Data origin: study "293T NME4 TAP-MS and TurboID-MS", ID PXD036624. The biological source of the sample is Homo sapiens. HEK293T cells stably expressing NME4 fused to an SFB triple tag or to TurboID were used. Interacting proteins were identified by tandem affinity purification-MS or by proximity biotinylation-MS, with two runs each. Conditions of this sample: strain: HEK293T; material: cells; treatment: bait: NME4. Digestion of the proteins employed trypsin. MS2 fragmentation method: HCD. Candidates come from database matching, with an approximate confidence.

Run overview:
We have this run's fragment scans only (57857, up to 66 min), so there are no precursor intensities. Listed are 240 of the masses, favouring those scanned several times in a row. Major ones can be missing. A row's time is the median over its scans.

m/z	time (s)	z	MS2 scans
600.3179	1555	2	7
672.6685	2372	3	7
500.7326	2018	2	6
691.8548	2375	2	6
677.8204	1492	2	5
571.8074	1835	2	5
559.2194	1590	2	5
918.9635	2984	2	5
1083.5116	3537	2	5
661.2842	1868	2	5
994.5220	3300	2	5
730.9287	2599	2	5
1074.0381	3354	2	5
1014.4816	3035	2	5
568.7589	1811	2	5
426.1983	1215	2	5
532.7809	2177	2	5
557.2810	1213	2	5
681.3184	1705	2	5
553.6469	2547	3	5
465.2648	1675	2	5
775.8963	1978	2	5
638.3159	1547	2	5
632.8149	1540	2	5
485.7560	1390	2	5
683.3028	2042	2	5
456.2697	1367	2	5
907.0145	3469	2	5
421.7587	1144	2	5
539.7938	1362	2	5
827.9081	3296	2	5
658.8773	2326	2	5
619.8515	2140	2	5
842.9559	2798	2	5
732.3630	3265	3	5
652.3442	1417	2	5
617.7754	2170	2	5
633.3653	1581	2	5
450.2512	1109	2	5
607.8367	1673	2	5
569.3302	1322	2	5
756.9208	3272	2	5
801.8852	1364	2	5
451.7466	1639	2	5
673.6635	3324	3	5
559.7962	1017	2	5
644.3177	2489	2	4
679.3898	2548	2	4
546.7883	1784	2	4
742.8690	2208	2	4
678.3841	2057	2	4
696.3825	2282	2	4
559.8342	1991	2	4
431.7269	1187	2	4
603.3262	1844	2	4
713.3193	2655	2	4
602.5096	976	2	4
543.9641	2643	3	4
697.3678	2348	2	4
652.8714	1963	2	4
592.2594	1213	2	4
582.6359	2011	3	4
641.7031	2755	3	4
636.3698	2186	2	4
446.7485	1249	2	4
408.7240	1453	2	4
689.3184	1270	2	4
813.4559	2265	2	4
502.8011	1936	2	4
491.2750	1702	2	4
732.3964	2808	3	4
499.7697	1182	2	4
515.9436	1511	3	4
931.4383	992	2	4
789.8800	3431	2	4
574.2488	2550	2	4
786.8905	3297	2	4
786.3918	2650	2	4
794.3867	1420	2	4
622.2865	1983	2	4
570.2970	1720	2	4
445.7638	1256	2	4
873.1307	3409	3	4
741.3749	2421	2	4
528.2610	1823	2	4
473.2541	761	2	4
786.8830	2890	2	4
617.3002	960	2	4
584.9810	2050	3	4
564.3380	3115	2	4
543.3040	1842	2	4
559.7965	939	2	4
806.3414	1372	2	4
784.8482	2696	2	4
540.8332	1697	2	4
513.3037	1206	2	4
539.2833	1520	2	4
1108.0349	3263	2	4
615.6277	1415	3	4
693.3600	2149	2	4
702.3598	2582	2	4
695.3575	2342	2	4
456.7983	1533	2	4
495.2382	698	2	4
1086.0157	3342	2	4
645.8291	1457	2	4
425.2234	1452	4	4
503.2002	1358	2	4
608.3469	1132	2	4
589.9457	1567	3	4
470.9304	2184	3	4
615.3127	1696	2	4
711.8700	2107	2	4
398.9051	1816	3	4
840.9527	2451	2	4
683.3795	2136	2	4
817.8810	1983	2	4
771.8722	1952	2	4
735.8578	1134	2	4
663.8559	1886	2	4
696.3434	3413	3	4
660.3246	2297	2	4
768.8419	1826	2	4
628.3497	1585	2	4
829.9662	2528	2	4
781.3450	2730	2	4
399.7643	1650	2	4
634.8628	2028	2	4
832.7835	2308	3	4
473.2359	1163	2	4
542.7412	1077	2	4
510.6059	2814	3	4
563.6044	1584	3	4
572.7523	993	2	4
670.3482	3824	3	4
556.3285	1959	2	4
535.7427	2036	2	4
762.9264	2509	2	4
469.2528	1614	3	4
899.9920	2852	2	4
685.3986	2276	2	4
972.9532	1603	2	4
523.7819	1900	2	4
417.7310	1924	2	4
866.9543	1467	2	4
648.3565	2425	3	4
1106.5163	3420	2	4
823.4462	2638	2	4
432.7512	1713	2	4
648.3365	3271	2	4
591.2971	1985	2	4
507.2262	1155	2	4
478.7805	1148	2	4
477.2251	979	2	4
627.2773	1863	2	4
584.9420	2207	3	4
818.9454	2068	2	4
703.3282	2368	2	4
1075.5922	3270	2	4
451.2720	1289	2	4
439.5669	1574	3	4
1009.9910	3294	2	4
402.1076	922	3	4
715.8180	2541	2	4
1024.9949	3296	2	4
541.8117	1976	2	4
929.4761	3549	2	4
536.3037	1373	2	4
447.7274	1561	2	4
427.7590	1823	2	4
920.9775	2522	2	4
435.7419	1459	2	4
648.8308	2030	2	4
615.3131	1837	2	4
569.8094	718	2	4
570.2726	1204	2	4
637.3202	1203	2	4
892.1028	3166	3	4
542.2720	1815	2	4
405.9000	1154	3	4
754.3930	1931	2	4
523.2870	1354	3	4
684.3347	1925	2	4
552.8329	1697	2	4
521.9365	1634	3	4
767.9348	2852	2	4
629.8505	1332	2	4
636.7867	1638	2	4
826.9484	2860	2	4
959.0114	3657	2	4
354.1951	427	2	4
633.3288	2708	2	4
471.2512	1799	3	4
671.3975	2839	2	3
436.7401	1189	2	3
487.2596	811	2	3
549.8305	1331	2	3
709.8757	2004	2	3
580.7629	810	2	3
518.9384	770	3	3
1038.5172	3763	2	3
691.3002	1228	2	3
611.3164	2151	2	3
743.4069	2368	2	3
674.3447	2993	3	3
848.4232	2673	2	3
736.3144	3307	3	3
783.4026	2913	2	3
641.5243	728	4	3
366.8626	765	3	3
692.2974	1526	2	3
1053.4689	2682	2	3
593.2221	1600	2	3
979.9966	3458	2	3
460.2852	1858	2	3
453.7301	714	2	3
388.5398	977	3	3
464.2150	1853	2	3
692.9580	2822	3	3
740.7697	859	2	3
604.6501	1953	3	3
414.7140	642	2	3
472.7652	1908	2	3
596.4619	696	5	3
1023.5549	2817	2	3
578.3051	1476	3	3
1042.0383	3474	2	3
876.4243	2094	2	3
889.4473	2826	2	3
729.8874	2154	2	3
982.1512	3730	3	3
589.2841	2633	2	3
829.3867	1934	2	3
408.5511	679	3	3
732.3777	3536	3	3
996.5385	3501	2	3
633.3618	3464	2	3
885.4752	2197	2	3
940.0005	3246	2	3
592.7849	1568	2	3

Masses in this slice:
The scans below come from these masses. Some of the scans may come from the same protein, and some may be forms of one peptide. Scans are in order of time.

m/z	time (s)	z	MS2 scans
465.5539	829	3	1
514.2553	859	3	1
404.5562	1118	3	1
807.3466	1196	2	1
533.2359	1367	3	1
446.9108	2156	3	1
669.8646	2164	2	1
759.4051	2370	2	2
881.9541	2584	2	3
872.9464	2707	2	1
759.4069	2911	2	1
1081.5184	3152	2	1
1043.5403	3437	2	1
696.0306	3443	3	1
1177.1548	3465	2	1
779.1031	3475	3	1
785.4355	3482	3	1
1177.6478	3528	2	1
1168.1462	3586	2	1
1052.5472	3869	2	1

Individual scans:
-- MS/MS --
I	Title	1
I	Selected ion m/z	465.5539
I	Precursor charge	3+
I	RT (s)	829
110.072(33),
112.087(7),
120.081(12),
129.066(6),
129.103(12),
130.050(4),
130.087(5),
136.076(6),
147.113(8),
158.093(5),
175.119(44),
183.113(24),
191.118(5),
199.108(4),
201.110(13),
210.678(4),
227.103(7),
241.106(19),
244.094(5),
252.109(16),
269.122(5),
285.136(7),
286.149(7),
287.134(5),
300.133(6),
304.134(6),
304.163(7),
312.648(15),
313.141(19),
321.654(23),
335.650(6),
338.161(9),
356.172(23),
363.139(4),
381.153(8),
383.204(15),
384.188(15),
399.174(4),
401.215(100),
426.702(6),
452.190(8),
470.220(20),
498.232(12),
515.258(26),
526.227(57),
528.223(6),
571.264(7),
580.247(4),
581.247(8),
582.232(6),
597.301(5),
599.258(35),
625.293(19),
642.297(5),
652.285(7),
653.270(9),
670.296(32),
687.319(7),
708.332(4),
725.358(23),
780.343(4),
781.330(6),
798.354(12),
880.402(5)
Ion assignments: [(175.119, "y1 +R"), (304.163, "y2 +E"), (401.215, "y3 +P"), (201.110, "y3++"), (515.258, "y4 +N"), (725.358, "y6 +Q[Ammonia-loss]V"), (356.172, "b3 +AFH"), (470.220, "b4 +N"), (599.258, "b5 +E"), (300.133, "b5++"), (670.296, "b6 +A"), (335.650, "b6++"), (781.330, "b7 +Q[Ammonia-loss]"), (880.402, "b8 +V"), (158.093, "y1-NH3"), (286.149, "y2-H2O"), (287.134, "y2-NH3"), (383.204, "y3-H2O"), (384.188, "y3-NH3"), (498.232, "y4-NH3"), (597.301, "y5-NH3"), (708.332, "y6-NH3"), (338.161, "b3-H2O"), (581.247, "b5-H2O"), (582.232, "b5-NH3"), (652.285, "b6-H2O"), (653.270, "b6-NH3"), (191.118, "a2"), (571.264, "a5"), (642.297, "a6"), (199.108, "internal PE-CO"), (227.103, "internal PE"), (244.094, "internal NE"), (252.109, "internal HN"), (285.136, "internal FH"), (363.139, "internal HNE-H2O"), (381.153, "internal HNE"), (452.190, "internal HNEA"), (528.223, "internal FHNE"), (110.072, "imm(H)"), (112.087, "imm(R-NH3)"), (120.081, "imm(F)")]
Matches:
1. AFHNEAQ[Ammonia-loss]VNPER 25%
2. AFHNEAQVN[Ammonia-loss]PER 25%
3. none of these 50%
Positional isomers that this scan does not fully resolve.

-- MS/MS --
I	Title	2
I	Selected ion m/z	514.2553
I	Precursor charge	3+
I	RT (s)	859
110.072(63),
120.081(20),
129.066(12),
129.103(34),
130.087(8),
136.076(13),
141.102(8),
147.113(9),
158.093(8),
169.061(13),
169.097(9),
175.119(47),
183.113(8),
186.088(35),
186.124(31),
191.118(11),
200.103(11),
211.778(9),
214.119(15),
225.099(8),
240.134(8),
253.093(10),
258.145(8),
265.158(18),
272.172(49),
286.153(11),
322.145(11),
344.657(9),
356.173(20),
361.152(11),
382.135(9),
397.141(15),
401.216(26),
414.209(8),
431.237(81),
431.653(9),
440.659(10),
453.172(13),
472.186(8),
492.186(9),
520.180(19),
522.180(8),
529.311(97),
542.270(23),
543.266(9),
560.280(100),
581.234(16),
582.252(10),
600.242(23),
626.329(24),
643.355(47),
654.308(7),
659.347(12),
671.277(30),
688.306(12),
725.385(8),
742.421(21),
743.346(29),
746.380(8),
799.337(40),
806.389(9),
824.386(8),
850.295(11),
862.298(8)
Ion assignments: [(147.113, "y1 +K"), (529.311, "y4 +PER"), (265.158, "y4++"), (643.355, "y5 +N"), (742.421, "y6 +V"), (356.173, "b3 +AFH"), (600.242, "b5 +N[Deamidated]E"), (671.277, "b6 +A"), (799.337, "b7 +Q"), (129.103, "y1-H2O"), (130.087, "y1-NH3"), (626.329, "y5-NH3"), (191.118, "a2"), (382.135, "internal HN[Deamidated]E"), (453.172, "internal HN[Deamidated]EA"), (110.072, "imm(H)"), (120.081, "imm(F)")]
Matches:
1. AFHN[Deamidated]EAQVNPERK 95%

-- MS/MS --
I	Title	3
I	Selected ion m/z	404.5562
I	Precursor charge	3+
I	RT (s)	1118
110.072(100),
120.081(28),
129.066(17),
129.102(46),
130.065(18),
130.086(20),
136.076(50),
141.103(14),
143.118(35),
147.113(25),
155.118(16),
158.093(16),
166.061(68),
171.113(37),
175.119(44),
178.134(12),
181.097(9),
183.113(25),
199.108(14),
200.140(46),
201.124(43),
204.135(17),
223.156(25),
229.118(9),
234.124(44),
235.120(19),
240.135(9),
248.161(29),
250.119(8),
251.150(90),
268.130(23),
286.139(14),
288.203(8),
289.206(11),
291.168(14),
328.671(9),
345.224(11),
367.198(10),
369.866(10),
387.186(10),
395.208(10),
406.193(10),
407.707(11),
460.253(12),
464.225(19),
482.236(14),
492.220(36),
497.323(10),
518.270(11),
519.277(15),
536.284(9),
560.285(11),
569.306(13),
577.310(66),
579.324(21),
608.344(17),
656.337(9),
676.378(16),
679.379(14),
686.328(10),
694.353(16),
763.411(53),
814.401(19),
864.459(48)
Ion assignments: [(175.119, "y1 +R"), (395.208, "y3 +GY"), (464.225, "y4 +S[Dehydrated]"), (577.310, "y5 +I"), (676.378, "y6 +V"), (763.411, "y7 +S"), (864.459, "y8 +T"), (251.150, "b2 +IH"), (536.284, "b5 +PTS"), (519.277, "b10++"), (158.093, "y1-NH3"), (560.285, "y5-NH3"), (518.270, "b5-H2O"), (223.156, "a2"), (240.135, "internal IS[Dehydrated]G"), (268.130, "internal PTS-H2O"), (286.139, "internal PTS"), (110.072, "imm(H)"), (136.076, "imm(Y)")]
Matches:
1. IHPTSVIS[Dehydrated]GYR 80%
2. none of these 20%

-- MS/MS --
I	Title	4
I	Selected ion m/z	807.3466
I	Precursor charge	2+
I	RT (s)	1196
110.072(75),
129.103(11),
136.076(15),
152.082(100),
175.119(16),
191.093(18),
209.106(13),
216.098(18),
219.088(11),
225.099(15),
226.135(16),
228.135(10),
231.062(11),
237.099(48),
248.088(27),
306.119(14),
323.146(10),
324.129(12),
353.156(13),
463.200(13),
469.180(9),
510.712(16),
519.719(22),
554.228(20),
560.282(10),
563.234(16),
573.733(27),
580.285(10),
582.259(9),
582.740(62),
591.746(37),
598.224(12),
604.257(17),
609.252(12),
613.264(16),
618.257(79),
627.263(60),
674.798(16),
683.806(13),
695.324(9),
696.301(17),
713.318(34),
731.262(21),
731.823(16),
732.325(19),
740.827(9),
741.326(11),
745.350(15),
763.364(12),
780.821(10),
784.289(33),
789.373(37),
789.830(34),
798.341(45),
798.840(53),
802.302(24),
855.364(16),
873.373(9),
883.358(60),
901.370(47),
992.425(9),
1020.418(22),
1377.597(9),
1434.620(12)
Ion assignments: [(248.088, "y2 +ND"), (713.318, "y7"), (1377.597, "y13"), (1434.620, "y14 +G"), (237.099, "b2 +[Acetyl]-HG"), (324.129, "b3 +S"), (731.262, "b6 +YED"), (802.302, "b7 +A"), (901.370, "b8 +V"), (519.719, "b9++ +H"), (563.234, "b10++ +S"), (591.746, "b11++ +G"), (627.263, "b12++ +A"), (683.806, "b13++ +L"), (740.827, "b14++ +N"), (231.062, "y2-NH3"), (696.301, "y7-NH3"), (219.088, "b2-H2O"), (306.119, "b3-H2O"), (469.180, "b4-H2O"), (598.224, "b5-H2O"), (784.289, "b7-H2O"), (883.358, "b8-H2O"), (1020.418, "b9-H2O"), (510.712, "b9-H2O++"), (554.228, "b10-H2O++"), (582.740, "b11-H2O++"), (618.257, "b12-H2O++"), (674.798, "b13-H2O++"), (731.823, "b14-H2O++"), (152.082, "a1"), (209.106, "a2"), (873.373, "a8"), (798.341, "precursor-H2O++"), (798.840, "precursor-NH3++"), (216.098, "internal SGA"), (225.099, "internal HS"), (228.135, "internal LN"), (353.156, "internal HSGA"), (110.072, "imm(H)"), (136.076, "imm(Y)"), (732.325, "b14-H2O++ isotope"), (741.326, "b14++ isotope")]
Matches:
1. [Acetyl]-HGSYEDAVHSGALND 70%
2. none of these 30%

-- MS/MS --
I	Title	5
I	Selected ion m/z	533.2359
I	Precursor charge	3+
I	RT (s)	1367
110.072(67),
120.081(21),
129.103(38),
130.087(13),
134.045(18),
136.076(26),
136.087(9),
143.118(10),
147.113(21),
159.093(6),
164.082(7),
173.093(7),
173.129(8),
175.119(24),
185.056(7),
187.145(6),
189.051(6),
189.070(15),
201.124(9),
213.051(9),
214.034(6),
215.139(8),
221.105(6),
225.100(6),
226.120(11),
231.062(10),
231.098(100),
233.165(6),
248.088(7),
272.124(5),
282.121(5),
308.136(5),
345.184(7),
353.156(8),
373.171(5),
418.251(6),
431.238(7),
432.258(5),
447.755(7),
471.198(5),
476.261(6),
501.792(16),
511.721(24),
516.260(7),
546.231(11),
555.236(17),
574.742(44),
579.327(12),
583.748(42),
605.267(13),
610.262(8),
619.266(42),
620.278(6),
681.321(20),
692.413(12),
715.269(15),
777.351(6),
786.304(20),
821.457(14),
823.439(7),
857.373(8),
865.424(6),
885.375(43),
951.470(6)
Ion assignments: [(134.045, "y1 +D"), (248.088, "y2 +N"), (164.082, "b1 +[Delta:H(2)C(2)]-H"), (221.105, "b2 +G"), (308.136, "b3 +S"), (471.198, "b4 +Y"), (715.269, "b6 +ED"), (786.304, "b7 +A"), (885.375, "b8 +V"), (511.721, "b9++ +H"), (555.236, "b10++ +S"), (583.748, "b11++ +G"), (619.266, "b12++ +A"), (231.062, "y2-NH3"), (865.424, "y9-H2O"), (546.231, "b10-H2O++"), (574.742, "b11-H2O++"), (610.262, "b12-H2O++"), (136.087, "a1"), (225.100, "internal HS"), (282.121, "internal HSG"), (353.156, "internal HSGA"), (110.072, "imm(H)"), (136.076, "imm(Y)")]
Matches:
1. [Delta:H(2)C(2)]-HGSYEDAVHSGALND 85%
2. none of these 15%

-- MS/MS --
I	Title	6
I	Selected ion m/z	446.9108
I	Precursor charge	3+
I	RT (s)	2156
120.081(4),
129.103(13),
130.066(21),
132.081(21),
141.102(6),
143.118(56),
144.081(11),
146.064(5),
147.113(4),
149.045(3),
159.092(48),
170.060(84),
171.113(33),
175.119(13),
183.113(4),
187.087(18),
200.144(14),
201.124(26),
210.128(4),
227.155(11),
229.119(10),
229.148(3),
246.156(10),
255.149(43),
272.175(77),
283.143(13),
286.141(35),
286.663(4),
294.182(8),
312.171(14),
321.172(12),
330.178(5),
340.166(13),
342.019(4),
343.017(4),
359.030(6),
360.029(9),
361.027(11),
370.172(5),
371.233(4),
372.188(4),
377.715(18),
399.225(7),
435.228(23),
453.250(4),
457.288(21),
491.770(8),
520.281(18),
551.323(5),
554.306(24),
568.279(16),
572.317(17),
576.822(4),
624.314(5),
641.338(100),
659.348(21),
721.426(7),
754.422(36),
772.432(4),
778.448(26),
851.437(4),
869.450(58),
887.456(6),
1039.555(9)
Ion assignments: none
Matches: unknown

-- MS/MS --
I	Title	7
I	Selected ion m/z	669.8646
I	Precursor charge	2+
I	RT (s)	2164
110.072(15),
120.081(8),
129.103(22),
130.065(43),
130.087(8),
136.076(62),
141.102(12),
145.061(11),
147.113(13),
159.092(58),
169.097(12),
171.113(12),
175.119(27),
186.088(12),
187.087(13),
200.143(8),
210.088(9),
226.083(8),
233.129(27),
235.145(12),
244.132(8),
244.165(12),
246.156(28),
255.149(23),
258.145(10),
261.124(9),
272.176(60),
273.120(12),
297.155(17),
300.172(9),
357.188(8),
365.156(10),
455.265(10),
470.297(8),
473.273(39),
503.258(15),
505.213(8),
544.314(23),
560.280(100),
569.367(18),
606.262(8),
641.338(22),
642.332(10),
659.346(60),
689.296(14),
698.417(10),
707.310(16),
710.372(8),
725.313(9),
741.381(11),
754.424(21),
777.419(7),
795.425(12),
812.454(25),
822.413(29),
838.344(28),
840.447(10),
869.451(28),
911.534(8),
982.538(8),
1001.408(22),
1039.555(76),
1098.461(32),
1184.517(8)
Ion assignments: [(175.119, "y1 +R"), (272.176, "y2 +P"), (641.338, "y6"), (754.424, "y7 +L"), (869.451, "y8 +D"), (982.538, "y9 +L"), (1039.555, "y10 +G"), (300.172, "b2 +WI"), (255.149, "y2-NH3"), (159.092, "imm(W)")]
Matches:
1. WIGLDLSN[Ammonia-loss]GKPR 65%
2. none of these 35%

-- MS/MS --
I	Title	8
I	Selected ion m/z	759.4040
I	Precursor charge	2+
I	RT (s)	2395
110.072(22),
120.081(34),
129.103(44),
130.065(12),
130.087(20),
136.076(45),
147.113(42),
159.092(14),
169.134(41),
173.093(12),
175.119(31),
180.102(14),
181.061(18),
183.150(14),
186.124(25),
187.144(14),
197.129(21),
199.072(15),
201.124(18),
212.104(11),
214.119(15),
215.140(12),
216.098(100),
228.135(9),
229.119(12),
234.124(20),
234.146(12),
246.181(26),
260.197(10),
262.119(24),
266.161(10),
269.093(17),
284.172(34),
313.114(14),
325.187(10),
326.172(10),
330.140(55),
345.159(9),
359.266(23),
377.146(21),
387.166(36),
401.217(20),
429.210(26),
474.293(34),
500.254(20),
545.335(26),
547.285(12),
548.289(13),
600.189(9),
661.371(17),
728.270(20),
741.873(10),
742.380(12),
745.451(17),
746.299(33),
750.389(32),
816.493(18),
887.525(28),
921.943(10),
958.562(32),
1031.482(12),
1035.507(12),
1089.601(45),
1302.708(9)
Ion assignments: [(147.113, "y1 +K"), (246.181, "y2 +V"), (359.266, "y3 +I"), (474.293, "y4 +N[Deamidated]"), (545.335, "y5 +A"), (745.451, "y7 +SI"), (816.493, "y8 +A"), (887.525, "y9 +A"), (958.562, "y10 +A"), (1089.601, "y11 +M"), (1302.708, "y13 +NV"), (216.098, "b2 +SQ"), (330.140, "b3 +N"), (429.210, "b4 +V"), (129.103, "y1-H2O"), (130.087, "y1-NH3"), (199.072, "b2-NH3"), (313.114, "b3-NH3"), (401.217, "a4"), (214.119, "internal AAA"), (345.159, "internal NVM")]
Matches:
1. SQNVMAAASIAN[Deamidated]IVK 99%

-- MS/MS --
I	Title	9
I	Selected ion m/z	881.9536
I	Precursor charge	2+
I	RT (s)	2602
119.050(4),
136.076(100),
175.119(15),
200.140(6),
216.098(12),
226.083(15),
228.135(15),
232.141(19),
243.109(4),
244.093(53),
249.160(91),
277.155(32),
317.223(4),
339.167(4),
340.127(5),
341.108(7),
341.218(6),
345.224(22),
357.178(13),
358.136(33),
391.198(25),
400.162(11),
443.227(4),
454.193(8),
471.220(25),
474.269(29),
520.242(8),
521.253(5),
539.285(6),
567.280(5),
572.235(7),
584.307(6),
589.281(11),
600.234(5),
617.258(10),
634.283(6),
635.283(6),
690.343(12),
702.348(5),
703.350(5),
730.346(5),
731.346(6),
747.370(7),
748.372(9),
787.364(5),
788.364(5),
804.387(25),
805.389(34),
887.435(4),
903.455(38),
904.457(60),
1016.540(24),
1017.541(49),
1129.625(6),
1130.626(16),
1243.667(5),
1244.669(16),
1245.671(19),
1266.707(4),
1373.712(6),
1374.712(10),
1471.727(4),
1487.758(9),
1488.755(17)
Ion assignments: [(175.119, "y1 +R"), (232.141, "y2 +G"), (345.224, "y3 +L"), (474.269, "y4 +E"), (690.343, "y6 +TD"), (804.387, "y7 +N"), (903.455, "y8 +V"), (1016.540, "y9 +I"), (1129.625, "y10 +L"), (1243.667, "y11 +N"), (277.155, "b2 +YI"), (391.198, "b3 +N"), (520.242, "b4 +E"), (634.283, "b5 +N"), (747.370, "b6 +L"), (787.364, "y7-NH3"), (443.227, "y8-H2O++"), (617.258, "b5-NH3"), (730.346, "b6-NH3"), (249.160, "a2"), (200.140, "internal IN-CO"), (216.098, "internal NT"), (226.083, "internal NE-H2O"), (228.135, "internal IN"), (244.093, "internal NE"), (339.167, "internal INE-H2O"), (340.127, "internal NEN-H2O"), (341.218, "internal NLI"), (357.178, "internal INE"), (358.136, "internal NEN"), (471.220, "internal INEN"), (136.076, "imm(Y)")]
Matches:
1. YINENLIVNTDELGR 99%

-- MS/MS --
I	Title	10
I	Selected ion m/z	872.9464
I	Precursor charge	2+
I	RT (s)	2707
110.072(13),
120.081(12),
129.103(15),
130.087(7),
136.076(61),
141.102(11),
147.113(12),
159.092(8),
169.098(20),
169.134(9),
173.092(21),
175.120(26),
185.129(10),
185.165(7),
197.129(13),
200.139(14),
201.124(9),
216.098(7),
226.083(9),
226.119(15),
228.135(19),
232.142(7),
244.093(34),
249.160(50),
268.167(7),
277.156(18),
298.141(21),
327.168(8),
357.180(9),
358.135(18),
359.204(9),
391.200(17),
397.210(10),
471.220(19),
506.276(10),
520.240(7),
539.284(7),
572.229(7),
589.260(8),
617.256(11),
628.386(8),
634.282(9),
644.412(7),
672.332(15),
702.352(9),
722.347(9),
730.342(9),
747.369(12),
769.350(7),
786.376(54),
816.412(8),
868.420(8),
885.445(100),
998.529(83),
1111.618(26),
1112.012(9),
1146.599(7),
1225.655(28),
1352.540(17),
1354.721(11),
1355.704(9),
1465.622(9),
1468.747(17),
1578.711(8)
Ion assignments: [(175.120, "y1 +R"), (232.142, "y2 +G"), (672.332, "y6"), (786.376, "y7 +N"), (885.445, "y8 +V"), (998.529, "y9 +I"), (1111.618, "y10 +L"), (1225.655, "y11 +N"), (1468.747, "y13 +NE"), (277.156, "b2 +YI"), (391.200, "b3 +N"), (520.240, "b4 +E"), (634.282, "b5 +N"), (747.369, "b6 +L"), (769.350, "y7-NH3"), (868.420, "y8-NH3"), (617.256, "b5-NH3"), (730.342, "b6-NH3"), (249.160, "a2"), (200.139, "internal IN-CO"), (216.098, "internal NT"), (226.083, "internal NE-H2O"), (228.135, "internal IN"), (244.093, "internal NE"), (357.180, "internal INE"), (358.135, "internal NEN"), (471.220, "internal INEN"), (136.076, "imm(Y)")]
Matches:
1. YINENLIVNTD[Dehydrated]ELGR 50%
2. YINENLIVNT[Dehydrated]DELGR 25%
3. YINENLIVNTDE[Dehydrated]LGR 15%
Positional isomers that this scan does not fully resolve.

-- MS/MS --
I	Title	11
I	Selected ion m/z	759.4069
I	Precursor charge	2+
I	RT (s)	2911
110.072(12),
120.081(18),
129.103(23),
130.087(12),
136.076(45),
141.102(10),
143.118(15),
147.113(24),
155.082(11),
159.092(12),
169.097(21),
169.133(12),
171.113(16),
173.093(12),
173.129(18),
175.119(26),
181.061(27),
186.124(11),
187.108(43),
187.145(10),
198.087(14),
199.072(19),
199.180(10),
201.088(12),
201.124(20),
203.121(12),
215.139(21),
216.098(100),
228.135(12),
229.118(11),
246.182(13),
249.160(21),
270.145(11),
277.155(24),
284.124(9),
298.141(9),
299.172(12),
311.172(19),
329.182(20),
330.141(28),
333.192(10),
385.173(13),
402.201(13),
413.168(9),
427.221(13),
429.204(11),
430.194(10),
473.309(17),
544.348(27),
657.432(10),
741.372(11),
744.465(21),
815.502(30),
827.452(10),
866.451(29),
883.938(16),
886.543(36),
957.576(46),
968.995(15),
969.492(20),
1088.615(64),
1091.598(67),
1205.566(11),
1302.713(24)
Ion assignments: [(147.113, "y1 +K"), (246.182, "y2 +V"), (473.309, "y4 +NI"), (544.348, "y5 +A"), (657.432, "y6 +I"), (744.465, "y7 +S"), (815.502, "y8 +A"), (886.543, "y9 +A"), (957.576, "y10 +A"), (1088.615, "y11 +M"), (1302.713, "y13 +N[Deamidated]V"), (216.098, "b2 +SQ"), (430.194, "b4 +N[Deamidated]V"), (129.103, "y1-H2O"), (130.087, "y1-NH3"), (198.087, "b2-H2O"), (199.072, "b2-NH3"), (413.168, "b4-NH3"), (402.201, "a4"), (299.172, "internal IAN")]
Matches:
1. SQN[Deamidated]VMAAASIANIVK 30%
2. none of these 70%

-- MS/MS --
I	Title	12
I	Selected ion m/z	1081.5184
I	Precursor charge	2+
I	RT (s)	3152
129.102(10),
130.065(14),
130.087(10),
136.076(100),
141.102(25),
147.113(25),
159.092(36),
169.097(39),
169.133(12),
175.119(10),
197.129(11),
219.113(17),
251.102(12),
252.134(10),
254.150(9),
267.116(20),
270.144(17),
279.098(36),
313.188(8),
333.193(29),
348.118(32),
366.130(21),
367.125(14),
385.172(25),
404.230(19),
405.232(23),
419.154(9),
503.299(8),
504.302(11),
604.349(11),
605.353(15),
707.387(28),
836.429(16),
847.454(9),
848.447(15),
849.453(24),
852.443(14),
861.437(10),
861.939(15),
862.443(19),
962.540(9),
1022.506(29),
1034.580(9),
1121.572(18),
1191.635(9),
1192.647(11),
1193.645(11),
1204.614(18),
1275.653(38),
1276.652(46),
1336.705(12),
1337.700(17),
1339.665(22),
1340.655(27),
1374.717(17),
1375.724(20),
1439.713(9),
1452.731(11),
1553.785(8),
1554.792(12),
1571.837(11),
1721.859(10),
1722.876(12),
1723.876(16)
Ion assignments: none
Matches: no confident match

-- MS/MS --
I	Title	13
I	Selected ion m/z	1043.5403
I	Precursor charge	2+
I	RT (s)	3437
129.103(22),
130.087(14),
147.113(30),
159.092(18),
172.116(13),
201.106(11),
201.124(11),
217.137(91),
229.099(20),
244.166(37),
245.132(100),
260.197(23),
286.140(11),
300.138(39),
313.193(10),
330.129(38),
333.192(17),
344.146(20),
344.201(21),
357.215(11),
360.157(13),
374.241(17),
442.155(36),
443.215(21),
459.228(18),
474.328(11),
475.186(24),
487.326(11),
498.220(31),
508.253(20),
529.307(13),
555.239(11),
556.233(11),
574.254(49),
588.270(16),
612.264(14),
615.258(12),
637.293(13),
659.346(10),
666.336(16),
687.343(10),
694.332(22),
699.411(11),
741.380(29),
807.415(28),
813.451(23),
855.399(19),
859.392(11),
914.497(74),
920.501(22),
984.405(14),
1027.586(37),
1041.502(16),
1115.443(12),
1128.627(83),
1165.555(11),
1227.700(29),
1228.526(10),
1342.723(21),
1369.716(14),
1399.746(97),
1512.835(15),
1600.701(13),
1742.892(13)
Ion assignments: [(147.113, "y1 +K"), (260.197, "y2 +L"), (474.328, "y4 +TI"), (699.411, "y7 +D[Dehydrated]GA"), (813.451, "y8 +N"), (914.497, "y9 +T"), (1027.586, "y10 +I"), (1128.627, "y11 +T"), (1227.700, "y12 +V"), (1342.723, "y13 +D"), (1399.746, "y14 +G"), (1512.835, "y15 +I"), (1742.892, "y17 +DD"), (245.132, "b2 +ML"), (344.201, "b3 +V"), (459.228, "b4 +D"), (574.254, "b5 +D"), (687.343, "b6 +I"), (859.392, "b8 +GD"), (129.103, "y1-H2O"), (130.087, "y1-NH3"), (1041.502, "b10-H2O"), (217.137, "a2"), (659.346, "a6"), (201.124, "internal VT"), (286.140, "internal DIG"), (330.129, "internal VDD"), (344.146, "internal DDI"), (443.215, "internal LVDD")]
Matches:
1. MLVDDIGDVTITND[Dehydrated]GATILK 85%
2. none of these 15%

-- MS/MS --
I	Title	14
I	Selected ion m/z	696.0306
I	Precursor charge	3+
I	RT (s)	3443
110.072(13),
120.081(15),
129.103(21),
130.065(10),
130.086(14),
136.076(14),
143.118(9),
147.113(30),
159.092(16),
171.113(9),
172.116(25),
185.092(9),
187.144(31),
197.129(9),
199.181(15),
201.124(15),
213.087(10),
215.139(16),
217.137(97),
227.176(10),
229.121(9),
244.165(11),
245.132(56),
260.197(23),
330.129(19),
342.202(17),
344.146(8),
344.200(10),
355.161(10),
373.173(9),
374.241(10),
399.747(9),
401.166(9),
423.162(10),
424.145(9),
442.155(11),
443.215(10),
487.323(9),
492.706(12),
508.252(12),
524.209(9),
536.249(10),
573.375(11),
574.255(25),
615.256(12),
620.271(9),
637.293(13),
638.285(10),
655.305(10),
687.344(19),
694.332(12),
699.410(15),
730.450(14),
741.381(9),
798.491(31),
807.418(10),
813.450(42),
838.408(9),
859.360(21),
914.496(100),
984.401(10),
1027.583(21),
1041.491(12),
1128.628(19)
Same neutral mass as scan 13, in a different charge state and at about the same time. Shared peaks include that scan's b6, y1, y2, y7, y8, y9, y10 and y11.
Ion assignments: [(147.113, "y1 +K"), (260.197, "y2 +L"), (187.144, "y3++ +I"), (699.410, "y7"), (813.450, "y8 +N"), (914.496, "y9 +T"), (1027.583, "y10 +I"), (1128.628, "y11 +T"), (245.132, "b2 +ML"), (344.200, "b3 +V"), (574.255, "b5 +DD"), (687.344, "b6 +I"), (129.103, "y1-H2O"), (130.086, "y1-NH3"), (1041.491, "b10-H2O"), (217.137, "a2"), (143.118, "internal IG-CO"), (171.113, "internal IG"), (197.129, "internal TI-H2O"), (199.181, "internal IL-CO"), (201.124, "internal VT"), (215.139, "internal TI"), (227.176, "internal IL"), (229.121, "internal DI"), (330.129, "internal VDD"), (344.146, "internal DDI"), (373.173, "internal GDVT"), (401.166, "internal DDIG"), (443.215, "internal LVDD")]
Matches:
1. MLVDDIGDVTITND[Dehydrated]GATILK 55%
2. MLVDDIGDVTITNDGAT[Dehydrated]ILK 30%
3. none of these 15%
Positional isomers that this scan does not fully resolve.

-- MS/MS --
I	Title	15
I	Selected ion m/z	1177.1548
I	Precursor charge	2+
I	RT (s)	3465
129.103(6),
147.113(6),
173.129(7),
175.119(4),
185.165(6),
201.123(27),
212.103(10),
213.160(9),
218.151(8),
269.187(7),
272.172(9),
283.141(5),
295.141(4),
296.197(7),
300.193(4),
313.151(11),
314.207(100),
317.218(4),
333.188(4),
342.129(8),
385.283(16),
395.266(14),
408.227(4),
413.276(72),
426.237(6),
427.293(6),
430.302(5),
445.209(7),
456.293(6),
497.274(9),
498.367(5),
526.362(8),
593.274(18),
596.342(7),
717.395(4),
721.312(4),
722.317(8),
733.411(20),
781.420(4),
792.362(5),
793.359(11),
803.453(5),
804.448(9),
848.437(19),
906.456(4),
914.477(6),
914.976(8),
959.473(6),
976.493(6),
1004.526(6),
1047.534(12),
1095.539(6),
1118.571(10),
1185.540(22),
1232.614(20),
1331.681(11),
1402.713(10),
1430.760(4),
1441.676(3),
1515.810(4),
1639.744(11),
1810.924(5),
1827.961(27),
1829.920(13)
Ion assignments: [(147.113, "y1 +K"), (218.151, "y2 +A"), (317.218, "y3 +V"), (430.302, "y4 +L"), (733.411, "y7 +STD"), (848.437, "y8 +D"), (976.493, "y9 +Q"), (1047.534, "y10 +A"), (1118.571, "y11 +A"), (1232.614, "y12 +N"), (1331.681, "y13 +V"), (1402.713, "y14 +A"), (1515.810, "y15 +L"), (1827.961, "y18 +PNT"), (914.477, "y18++"), (201.123, "b2 +SL"), (314.207, "b3 +L"), (413.276, "b4 +V"), (526.362, "b5 +I"), (129.103, "y1-H2O"), (300.193, "y3-NH3"), (959.473, "y9-NH3"), (1810.924, "y18-NH3"), (296.197, "b3-H2O"), (395.266, "b4-H2O"), (173.129, "a2"), (385.283, "a4"), (498.367, "a5"), (185.165, "internal LV-CO"), (212.103, "internal PN"), (213.160, "internal LV"), (295.141, "internal PNT-H2O"), (313.151, "internal PNT"), (426.237, "internal IPNT"), (497.274, "internal PNTLA"), (596.342, "internal PNTLAV"), (914.976, "y18++ isotope")]
Matches:
1. SLLVIPNTLAVNAAQDSTDLVAK 99%

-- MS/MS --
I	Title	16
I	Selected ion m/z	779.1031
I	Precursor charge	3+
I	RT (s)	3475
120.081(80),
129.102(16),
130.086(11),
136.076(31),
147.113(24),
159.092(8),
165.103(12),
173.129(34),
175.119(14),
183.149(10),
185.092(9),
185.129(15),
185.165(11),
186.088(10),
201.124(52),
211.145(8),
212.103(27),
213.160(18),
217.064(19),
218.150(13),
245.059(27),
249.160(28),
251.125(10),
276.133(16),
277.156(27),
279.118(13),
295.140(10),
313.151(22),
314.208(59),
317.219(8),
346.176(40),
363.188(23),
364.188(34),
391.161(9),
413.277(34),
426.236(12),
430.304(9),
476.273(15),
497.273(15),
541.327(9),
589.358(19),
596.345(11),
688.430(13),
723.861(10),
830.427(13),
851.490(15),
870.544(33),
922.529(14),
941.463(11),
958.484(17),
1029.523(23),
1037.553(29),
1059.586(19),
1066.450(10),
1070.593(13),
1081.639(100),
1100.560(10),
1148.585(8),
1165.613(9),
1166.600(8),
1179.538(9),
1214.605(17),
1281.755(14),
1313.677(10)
Ion assignments: [(147.113, "y1 +K"), (218.150, "y2 +A"), (317.219, "y3 +V"), (430.304, "y4 +L"), (830.427, "y8"), (958.484, "y9 +Q"), (1029.523, "y10 +A"), (1100.560, "y11 +A"), (1214.605, "y12 +N"), (1313.677, "y13 +V"), (201.124, "b2 +SL"), (314.208, "b3 +L"), (413.277, "b4 +V"), (129.102, "y1-H2O"), (130.086, "y1-NH3"), (941.463, "y9-NH3"), (1059.586, "y21-NH3++"), (173.129, "a2"), (295.140, "internal PNT-H2O"), (313.151, "internal PNT"), (426.236, "internal IPNT"), (497.273, "internal PNTLA"), (596.345, "internal PNTLAV")]
Matches:
1. SLLVIPNTLAVNAAQDSTD[Dehydrated]LVAK 30%
2. SLLVIPNTLAVNAAQD[Dehydrated]STDLVAK 30%
3. SLLVIPNTLAVNAAQDST[Dehydrated]DLVAK 15%
4. SLLVIPNTLAVNAAQDS[Dehydrated]TDLVAK 15%
Positional isomers that this scan does not fully resolve.

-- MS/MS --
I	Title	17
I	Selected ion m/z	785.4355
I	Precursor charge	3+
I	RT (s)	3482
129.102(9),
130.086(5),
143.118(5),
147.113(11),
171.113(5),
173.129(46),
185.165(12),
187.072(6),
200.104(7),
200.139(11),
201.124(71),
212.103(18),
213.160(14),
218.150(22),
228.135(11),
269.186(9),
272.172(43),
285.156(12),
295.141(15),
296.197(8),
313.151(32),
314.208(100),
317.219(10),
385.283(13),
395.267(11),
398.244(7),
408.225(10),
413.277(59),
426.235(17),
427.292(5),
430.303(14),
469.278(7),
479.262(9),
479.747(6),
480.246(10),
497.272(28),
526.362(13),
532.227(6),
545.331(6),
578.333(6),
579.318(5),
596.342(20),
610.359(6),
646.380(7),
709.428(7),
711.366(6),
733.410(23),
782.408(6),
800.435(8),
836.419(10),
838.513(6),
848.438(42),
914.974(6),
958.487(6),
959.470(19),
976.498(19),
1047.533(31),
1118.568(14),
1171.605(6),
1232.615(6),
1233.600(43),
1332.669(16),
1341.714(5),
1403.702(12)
Against scan 15, the neutral mass is about 0.99 Da heavier. Recurring here: that scan's y2, y3, y4, y7, y8, y9, y10 and y11. Shifted by that mass, divided by the ion's charge: that scan's y12 to 1233.600, y13 to 1332.669, y14 to 1403.702, y18++ to 914.974.
Ion assignments: [(147.113, "y1 +K"), (218.150, "y2 +A"), (317.219, "y3 +V"), (430.303, "y4 +L"), (545.331, "y5 +D"), (646.380, "y6 +T"), (733.410, "y7 +S"), (848.438, "y8 +D"), (976.498, "y9 +Q"), (1047.533, "y10 +A"), (1118.568, "y11 +A"), (1233.600, "y12 +N[Deamidated]"), (1332.669, "y13 +V"), (1403.702, "y14 +A"), (914.974, "y18++"), (201.124, "b2 +SL"), (314.208, "b3 +L"), (413.277, "b4 +V"), (526.362, "b5 +I"), (129.102, "y1-H2O"), (130.086, "y1-NH3"), (200.139, "y2-H2O"), (958.487, "y9-H2O"), (959.470, "y9-NH3"), (479.747, "y9-H2O++"), (296.197, "b3-H2O"), (395.267, "b4-H2O"), (173.129, "a2"), (385.283, "a4"), (143.118, "internal AV-CO"), (171.113, "internal AV"), (185.165, "internal LV-CO"), (187.072, "internal N[Deamidated]A"), (200.104, "internal AQ"), (212.103, "internal PN"), (213.160, "internal LV"), (295.141, "internal PNT-H2O"), (313.151, "internal PNT"), (426.235, "internal IPNT"), (497.272, "internal PNTLA"), (596.342, "internal PNTLAV")]
Matches:
1. SLLVIPNTLAVN[Deamidated]AAQDSTDLVAK 98%

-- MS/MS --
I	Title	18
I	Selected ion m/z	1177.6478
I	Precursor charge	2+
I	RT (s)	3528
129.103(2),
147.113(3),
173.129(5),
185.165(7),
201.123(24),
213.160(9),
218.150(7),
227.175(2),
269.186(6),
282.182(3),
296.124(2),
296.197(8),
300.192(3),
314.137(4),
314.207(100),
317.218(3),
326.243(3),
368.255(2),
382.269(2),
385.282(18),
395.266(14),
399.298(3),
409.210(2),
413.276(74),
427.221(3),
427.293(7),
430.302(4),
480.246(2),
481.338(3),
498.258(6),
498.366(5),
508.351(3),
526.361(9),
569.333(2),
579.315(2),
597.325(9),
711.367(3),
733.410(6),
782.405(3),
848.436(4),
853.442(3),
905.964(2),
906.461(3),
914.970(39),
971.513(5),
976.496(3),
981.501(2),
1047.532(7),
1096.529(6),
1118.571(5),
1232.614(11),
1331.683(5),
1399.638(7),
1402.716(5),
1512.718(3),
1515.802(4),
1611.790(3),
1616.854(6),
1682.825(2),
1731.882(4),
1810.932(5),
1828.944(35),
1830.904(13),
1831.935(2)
Same neutral mass as scan 17, in a different charge state. A modification may sit on another residue here, which would move the fragments between the two sites. The peaks in common include scan 17's y3, y4, y7, y8, y9, y10, y11 and y18++.
Ion assignments: [(147.113, "y1 +K"), (218.150, "y2 +A"), (317.218, "y3 +V"), (430.302, "y4 +L"), (733.410, "y7 +STD"), (848.436, "y8 +D"), (976.496, "y9 +Q"), (1047.532, "y10 +A"), (1118.571, "y11 +A"), (1232.614, "y12 +N"), (1331.683, "y13 +V"), (1402.716, "y14 +A"), (1515.802, "y15 +L"), (1616.854, "y16 +T"), (1731.882, "y17 +N[Deamidated]"), (1828.944, "y18 +P"), (914.970, "y18++"), (971.513, "y19++ +I"), (201.123, "b2 +SL"), (314.207, "b3 +L"), (413.276, "b4 +V"), (526.361, "b5 +I"), (129.103, "y1-H2O"), (300.192, "y3-NH3"), (1810.932, "y18-H2O"), (905.964, "y18-H2O++"), (906.461, "y18-NH3++"), (296.197, "b3-H2O"), (395.266, "b4-H2O"), (508.351, "b5-H2O"), (173.129, "a2"), (385.282, "a4"), (498.366, "a5"), (185.165, "internal LV-CO"), (213.160, "internal LV"), (227.175, "internal LL"), (296.124, "internal PN[Deamidated]T-H2O"), (314.137, "internal PN[Deamidated]T"), (326.243, "internal LLV"), (427.221, "internal IPN[Deamidated]T"), (498.258, "internal PN[Deamidated]TLA"), (597.325, "internal PN[Deamidated]TLAV")]
Matches:
1. SLLVIPN[Deamidated]TLAVNAAQDSTDLVAK 99%

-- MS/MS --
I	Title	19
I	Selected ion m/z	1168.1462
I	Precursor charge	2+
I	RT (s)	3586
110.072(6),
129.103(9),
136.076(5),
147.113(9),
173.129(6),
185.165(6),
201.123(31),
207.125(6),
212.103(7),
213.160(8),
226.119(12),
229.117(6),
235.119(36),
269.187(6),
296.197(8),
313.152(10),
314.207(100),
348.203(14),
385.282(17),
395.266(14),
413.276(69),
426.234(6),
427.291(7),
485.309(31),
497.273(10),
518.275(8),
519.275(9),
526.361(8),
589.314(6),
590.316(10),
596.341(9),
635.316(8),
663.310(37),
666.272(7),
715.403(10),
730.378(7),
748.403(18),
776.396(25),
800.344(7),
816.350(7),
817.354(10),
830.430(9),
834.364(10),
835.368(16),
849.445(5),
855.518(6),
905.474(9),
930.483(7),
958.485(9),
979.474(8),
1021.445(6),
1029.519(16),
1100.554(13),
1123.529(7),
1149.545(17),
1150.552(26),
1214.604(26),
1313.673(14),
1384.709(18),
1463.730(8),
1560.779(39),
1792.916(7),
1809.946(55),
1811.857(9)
Ion assignments: [(147.113, "y1 +K"), (715.403, "y7"), (830.430, "y8 +D"), (958.485, "y9 +Q"), (1029.519, "y10 +A"), (1100.554, "y11 +A"), (1214.604, "y12 +N"), (1313.673, "y13 +V"), (1384.709, "y14 +A"), (1809.946, "y18"), (905.474, "y18++"), (201.123, "b2 +SL"), (314.207, "b3 +L"), (413.276, "b4 +V"), (526.361, "b5 +I"), (129.103, "y1-H2O"), (1792.916, "y18-NH3"), (296.197, "b3-H2O"), (395.266, "b4-H2O"), (173.129, "a2"), (385.282, "a4"), (185.165, "internal LV-CO"), (212.103, "internal PN"), (213.160, "internal LV"), (313.152, "internal PNT"), (426.234, "internal IPNT"), (497.273, "internal PNTLA"), (596.341, "internal PNTLAV")]
Matches:
1. SLLVIPNTLAVNAAQDSTD[Dehydrated]LVAK 40%
2. SLLVIPNTLAVNAAQDST[Dehydrated]DLVAK 20%
3. SLLVIPNTLAVNAAQDS[Dehydrated]TDLVAK 20%
4. SLLVIPNTLAVNAAQD[Dehydrated]STDLVAK 10%
Positional isomers that this scan does not fully resolve.

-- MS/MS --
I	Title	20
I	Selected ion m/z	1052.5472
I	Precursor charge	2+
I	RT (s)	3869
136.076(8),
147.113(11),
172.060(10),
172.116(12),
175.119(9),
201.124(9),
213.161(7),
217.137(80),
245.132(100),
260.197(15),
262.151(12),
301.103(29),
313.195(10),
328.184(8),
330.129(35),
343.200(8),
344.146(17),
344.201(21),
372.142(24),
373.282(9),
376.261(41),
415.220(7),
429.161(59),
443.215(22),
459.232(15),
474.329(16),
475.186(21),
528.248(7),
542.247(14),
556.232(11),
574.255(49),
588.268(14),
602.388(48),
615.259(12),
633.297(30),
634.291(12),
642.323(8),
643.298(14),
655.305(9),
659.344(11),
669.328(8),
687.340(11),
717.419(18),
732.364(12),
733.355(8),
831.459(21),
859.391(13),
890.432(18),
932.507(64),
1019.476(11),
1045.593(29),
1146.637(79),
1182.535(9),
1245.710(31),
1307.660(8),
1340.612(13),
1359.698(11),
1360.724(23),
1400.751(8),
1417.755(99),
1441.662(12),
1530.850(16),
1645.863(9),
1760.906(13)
Compared with scan 13, this peptide measures about 18.01 Da heavier. Shared peaks include that scan's b3, b4, b5, b6, b8, y1, y2 and y4. Shifted by that mass: scan 13's y7 to 717.419, y8 to 831.459, y9 to 932.507, y10 to 1045.593, y11 to 1146.637.
Ion assignments: [(147.113, "y1 +K"), (260.197, "y2 +L"), (373.282, "y3 +I"), (474.329, "y4 +T"), (602.388, "y6 +GA"), (717.419, "y7 +D"), (831.459, "y8 +N"), (932.507, "y9 +T"), (1045.593, "y10 +I"), (1146.637, "y11 +T"), (1245.710, "y12 +V"), (1360.724, "y13 +D"), (1417.755, "y14 +G"), (1530.850, "y15 +I"), (1645.863, "y16 +D"), (1760.906, "y17 +D"), (245.132, "b2 +ML"), (344.201, "b3 +V"), (459.232, "b4 +D"), (574.255, "b5 +D"), (687.340, "b6 +I"), (859.391, "b8 +GD"), (669.328, "b6-H2O"), (217.137, "a2"), (659.344, "a6"), (201.124, "internal VT"), (213.161, "internal LV"), (330.129, "internal VDD"), (343.200, "internal GATI"), (344.146, "internal DDI"), (443.215, "internal LVDD")]
Matches:
1. MLVDDIGDVTITNDGATILK 99%

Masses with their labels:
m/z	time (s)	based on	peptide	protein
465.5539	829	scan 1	AFHNEAQ[Ammonia-loss]VNPER (only a guess)	TCP1, if the peptide is right
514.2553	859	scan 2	AFHN[Deamidated]EAQVNPERK	TCP1
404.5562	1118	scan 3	IHPTSVIS[Dehydrated]GYR (uncertain)	TCP1, if the peptide is right
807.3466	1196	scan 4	[Acetyl]-HGSYEDAVHSGALND (uncertain)	TCP1, if the peptide is right
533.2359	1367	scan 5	[Delta:H(2)C(2)]-HGSYEDAVHSGALND	TCP1
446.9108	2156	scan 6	unknown	-
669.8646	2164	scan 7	WIGLDLSN[Ammonia-loss]GKPR (uncertain)	TCP1, if the peptide is right
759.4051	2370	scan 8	SQNVMAAASIAN[Deamidated]IVK	TCP1
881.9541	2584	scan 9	YINENLIVNTDELGR	TCP1
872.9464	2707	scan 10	YINENLIVNTD[Dehydrated]ELGR (site uncertain)	TCP1
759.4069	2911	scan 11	SQN[Deamidated]VMAAASIANIVK (only a guess)	TCP1, if the peptide is right
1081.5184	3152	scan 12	unknown	-
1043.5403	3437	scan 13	MLVDDIGDVTITND[Dehydrated]GATILK	TCP1
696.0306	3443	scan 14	MLVDDIGDVTITND[Dehydrated]GATILK (site uncertain)	TCP1
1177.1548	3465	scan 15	SLLVIPNTLAVNAAQDSTDLVAK	TCP1
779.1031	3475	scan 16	SLLVIPNTLAVNAAQDSTD[Dehydrated]LVAK (site uncertain)	TCP1
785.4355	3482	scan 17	SLLVIPNTLAVN[Deamidated]AAQDSTDLVAK	TCP1
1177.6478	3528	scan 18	SLLVIPN[Deamidated]TLAVNAAQDSTDLVAK	TCP1
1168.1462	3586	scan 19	SLLVIPNTLAVNAAQDSTD[Dehydrated]LVAK (site uncertain)	TCP1
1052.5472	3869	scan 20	MLVDDIGDVTITNDGATILK	TCP1

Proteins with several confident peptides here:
- Scans 2, 5, 8, 9, 10, 13, 14, 15, 16, 17, 18, 19 and 20: 6 peptides of T-complex protein 1 subunit alpha (TCP1, P17987). These scans cover residues 19-33, 44-63, 131-145, 444-466, 469-481 and 542-556 of its 556 residues. Scans 1, 3, 4, 7 and 11 may belong here too.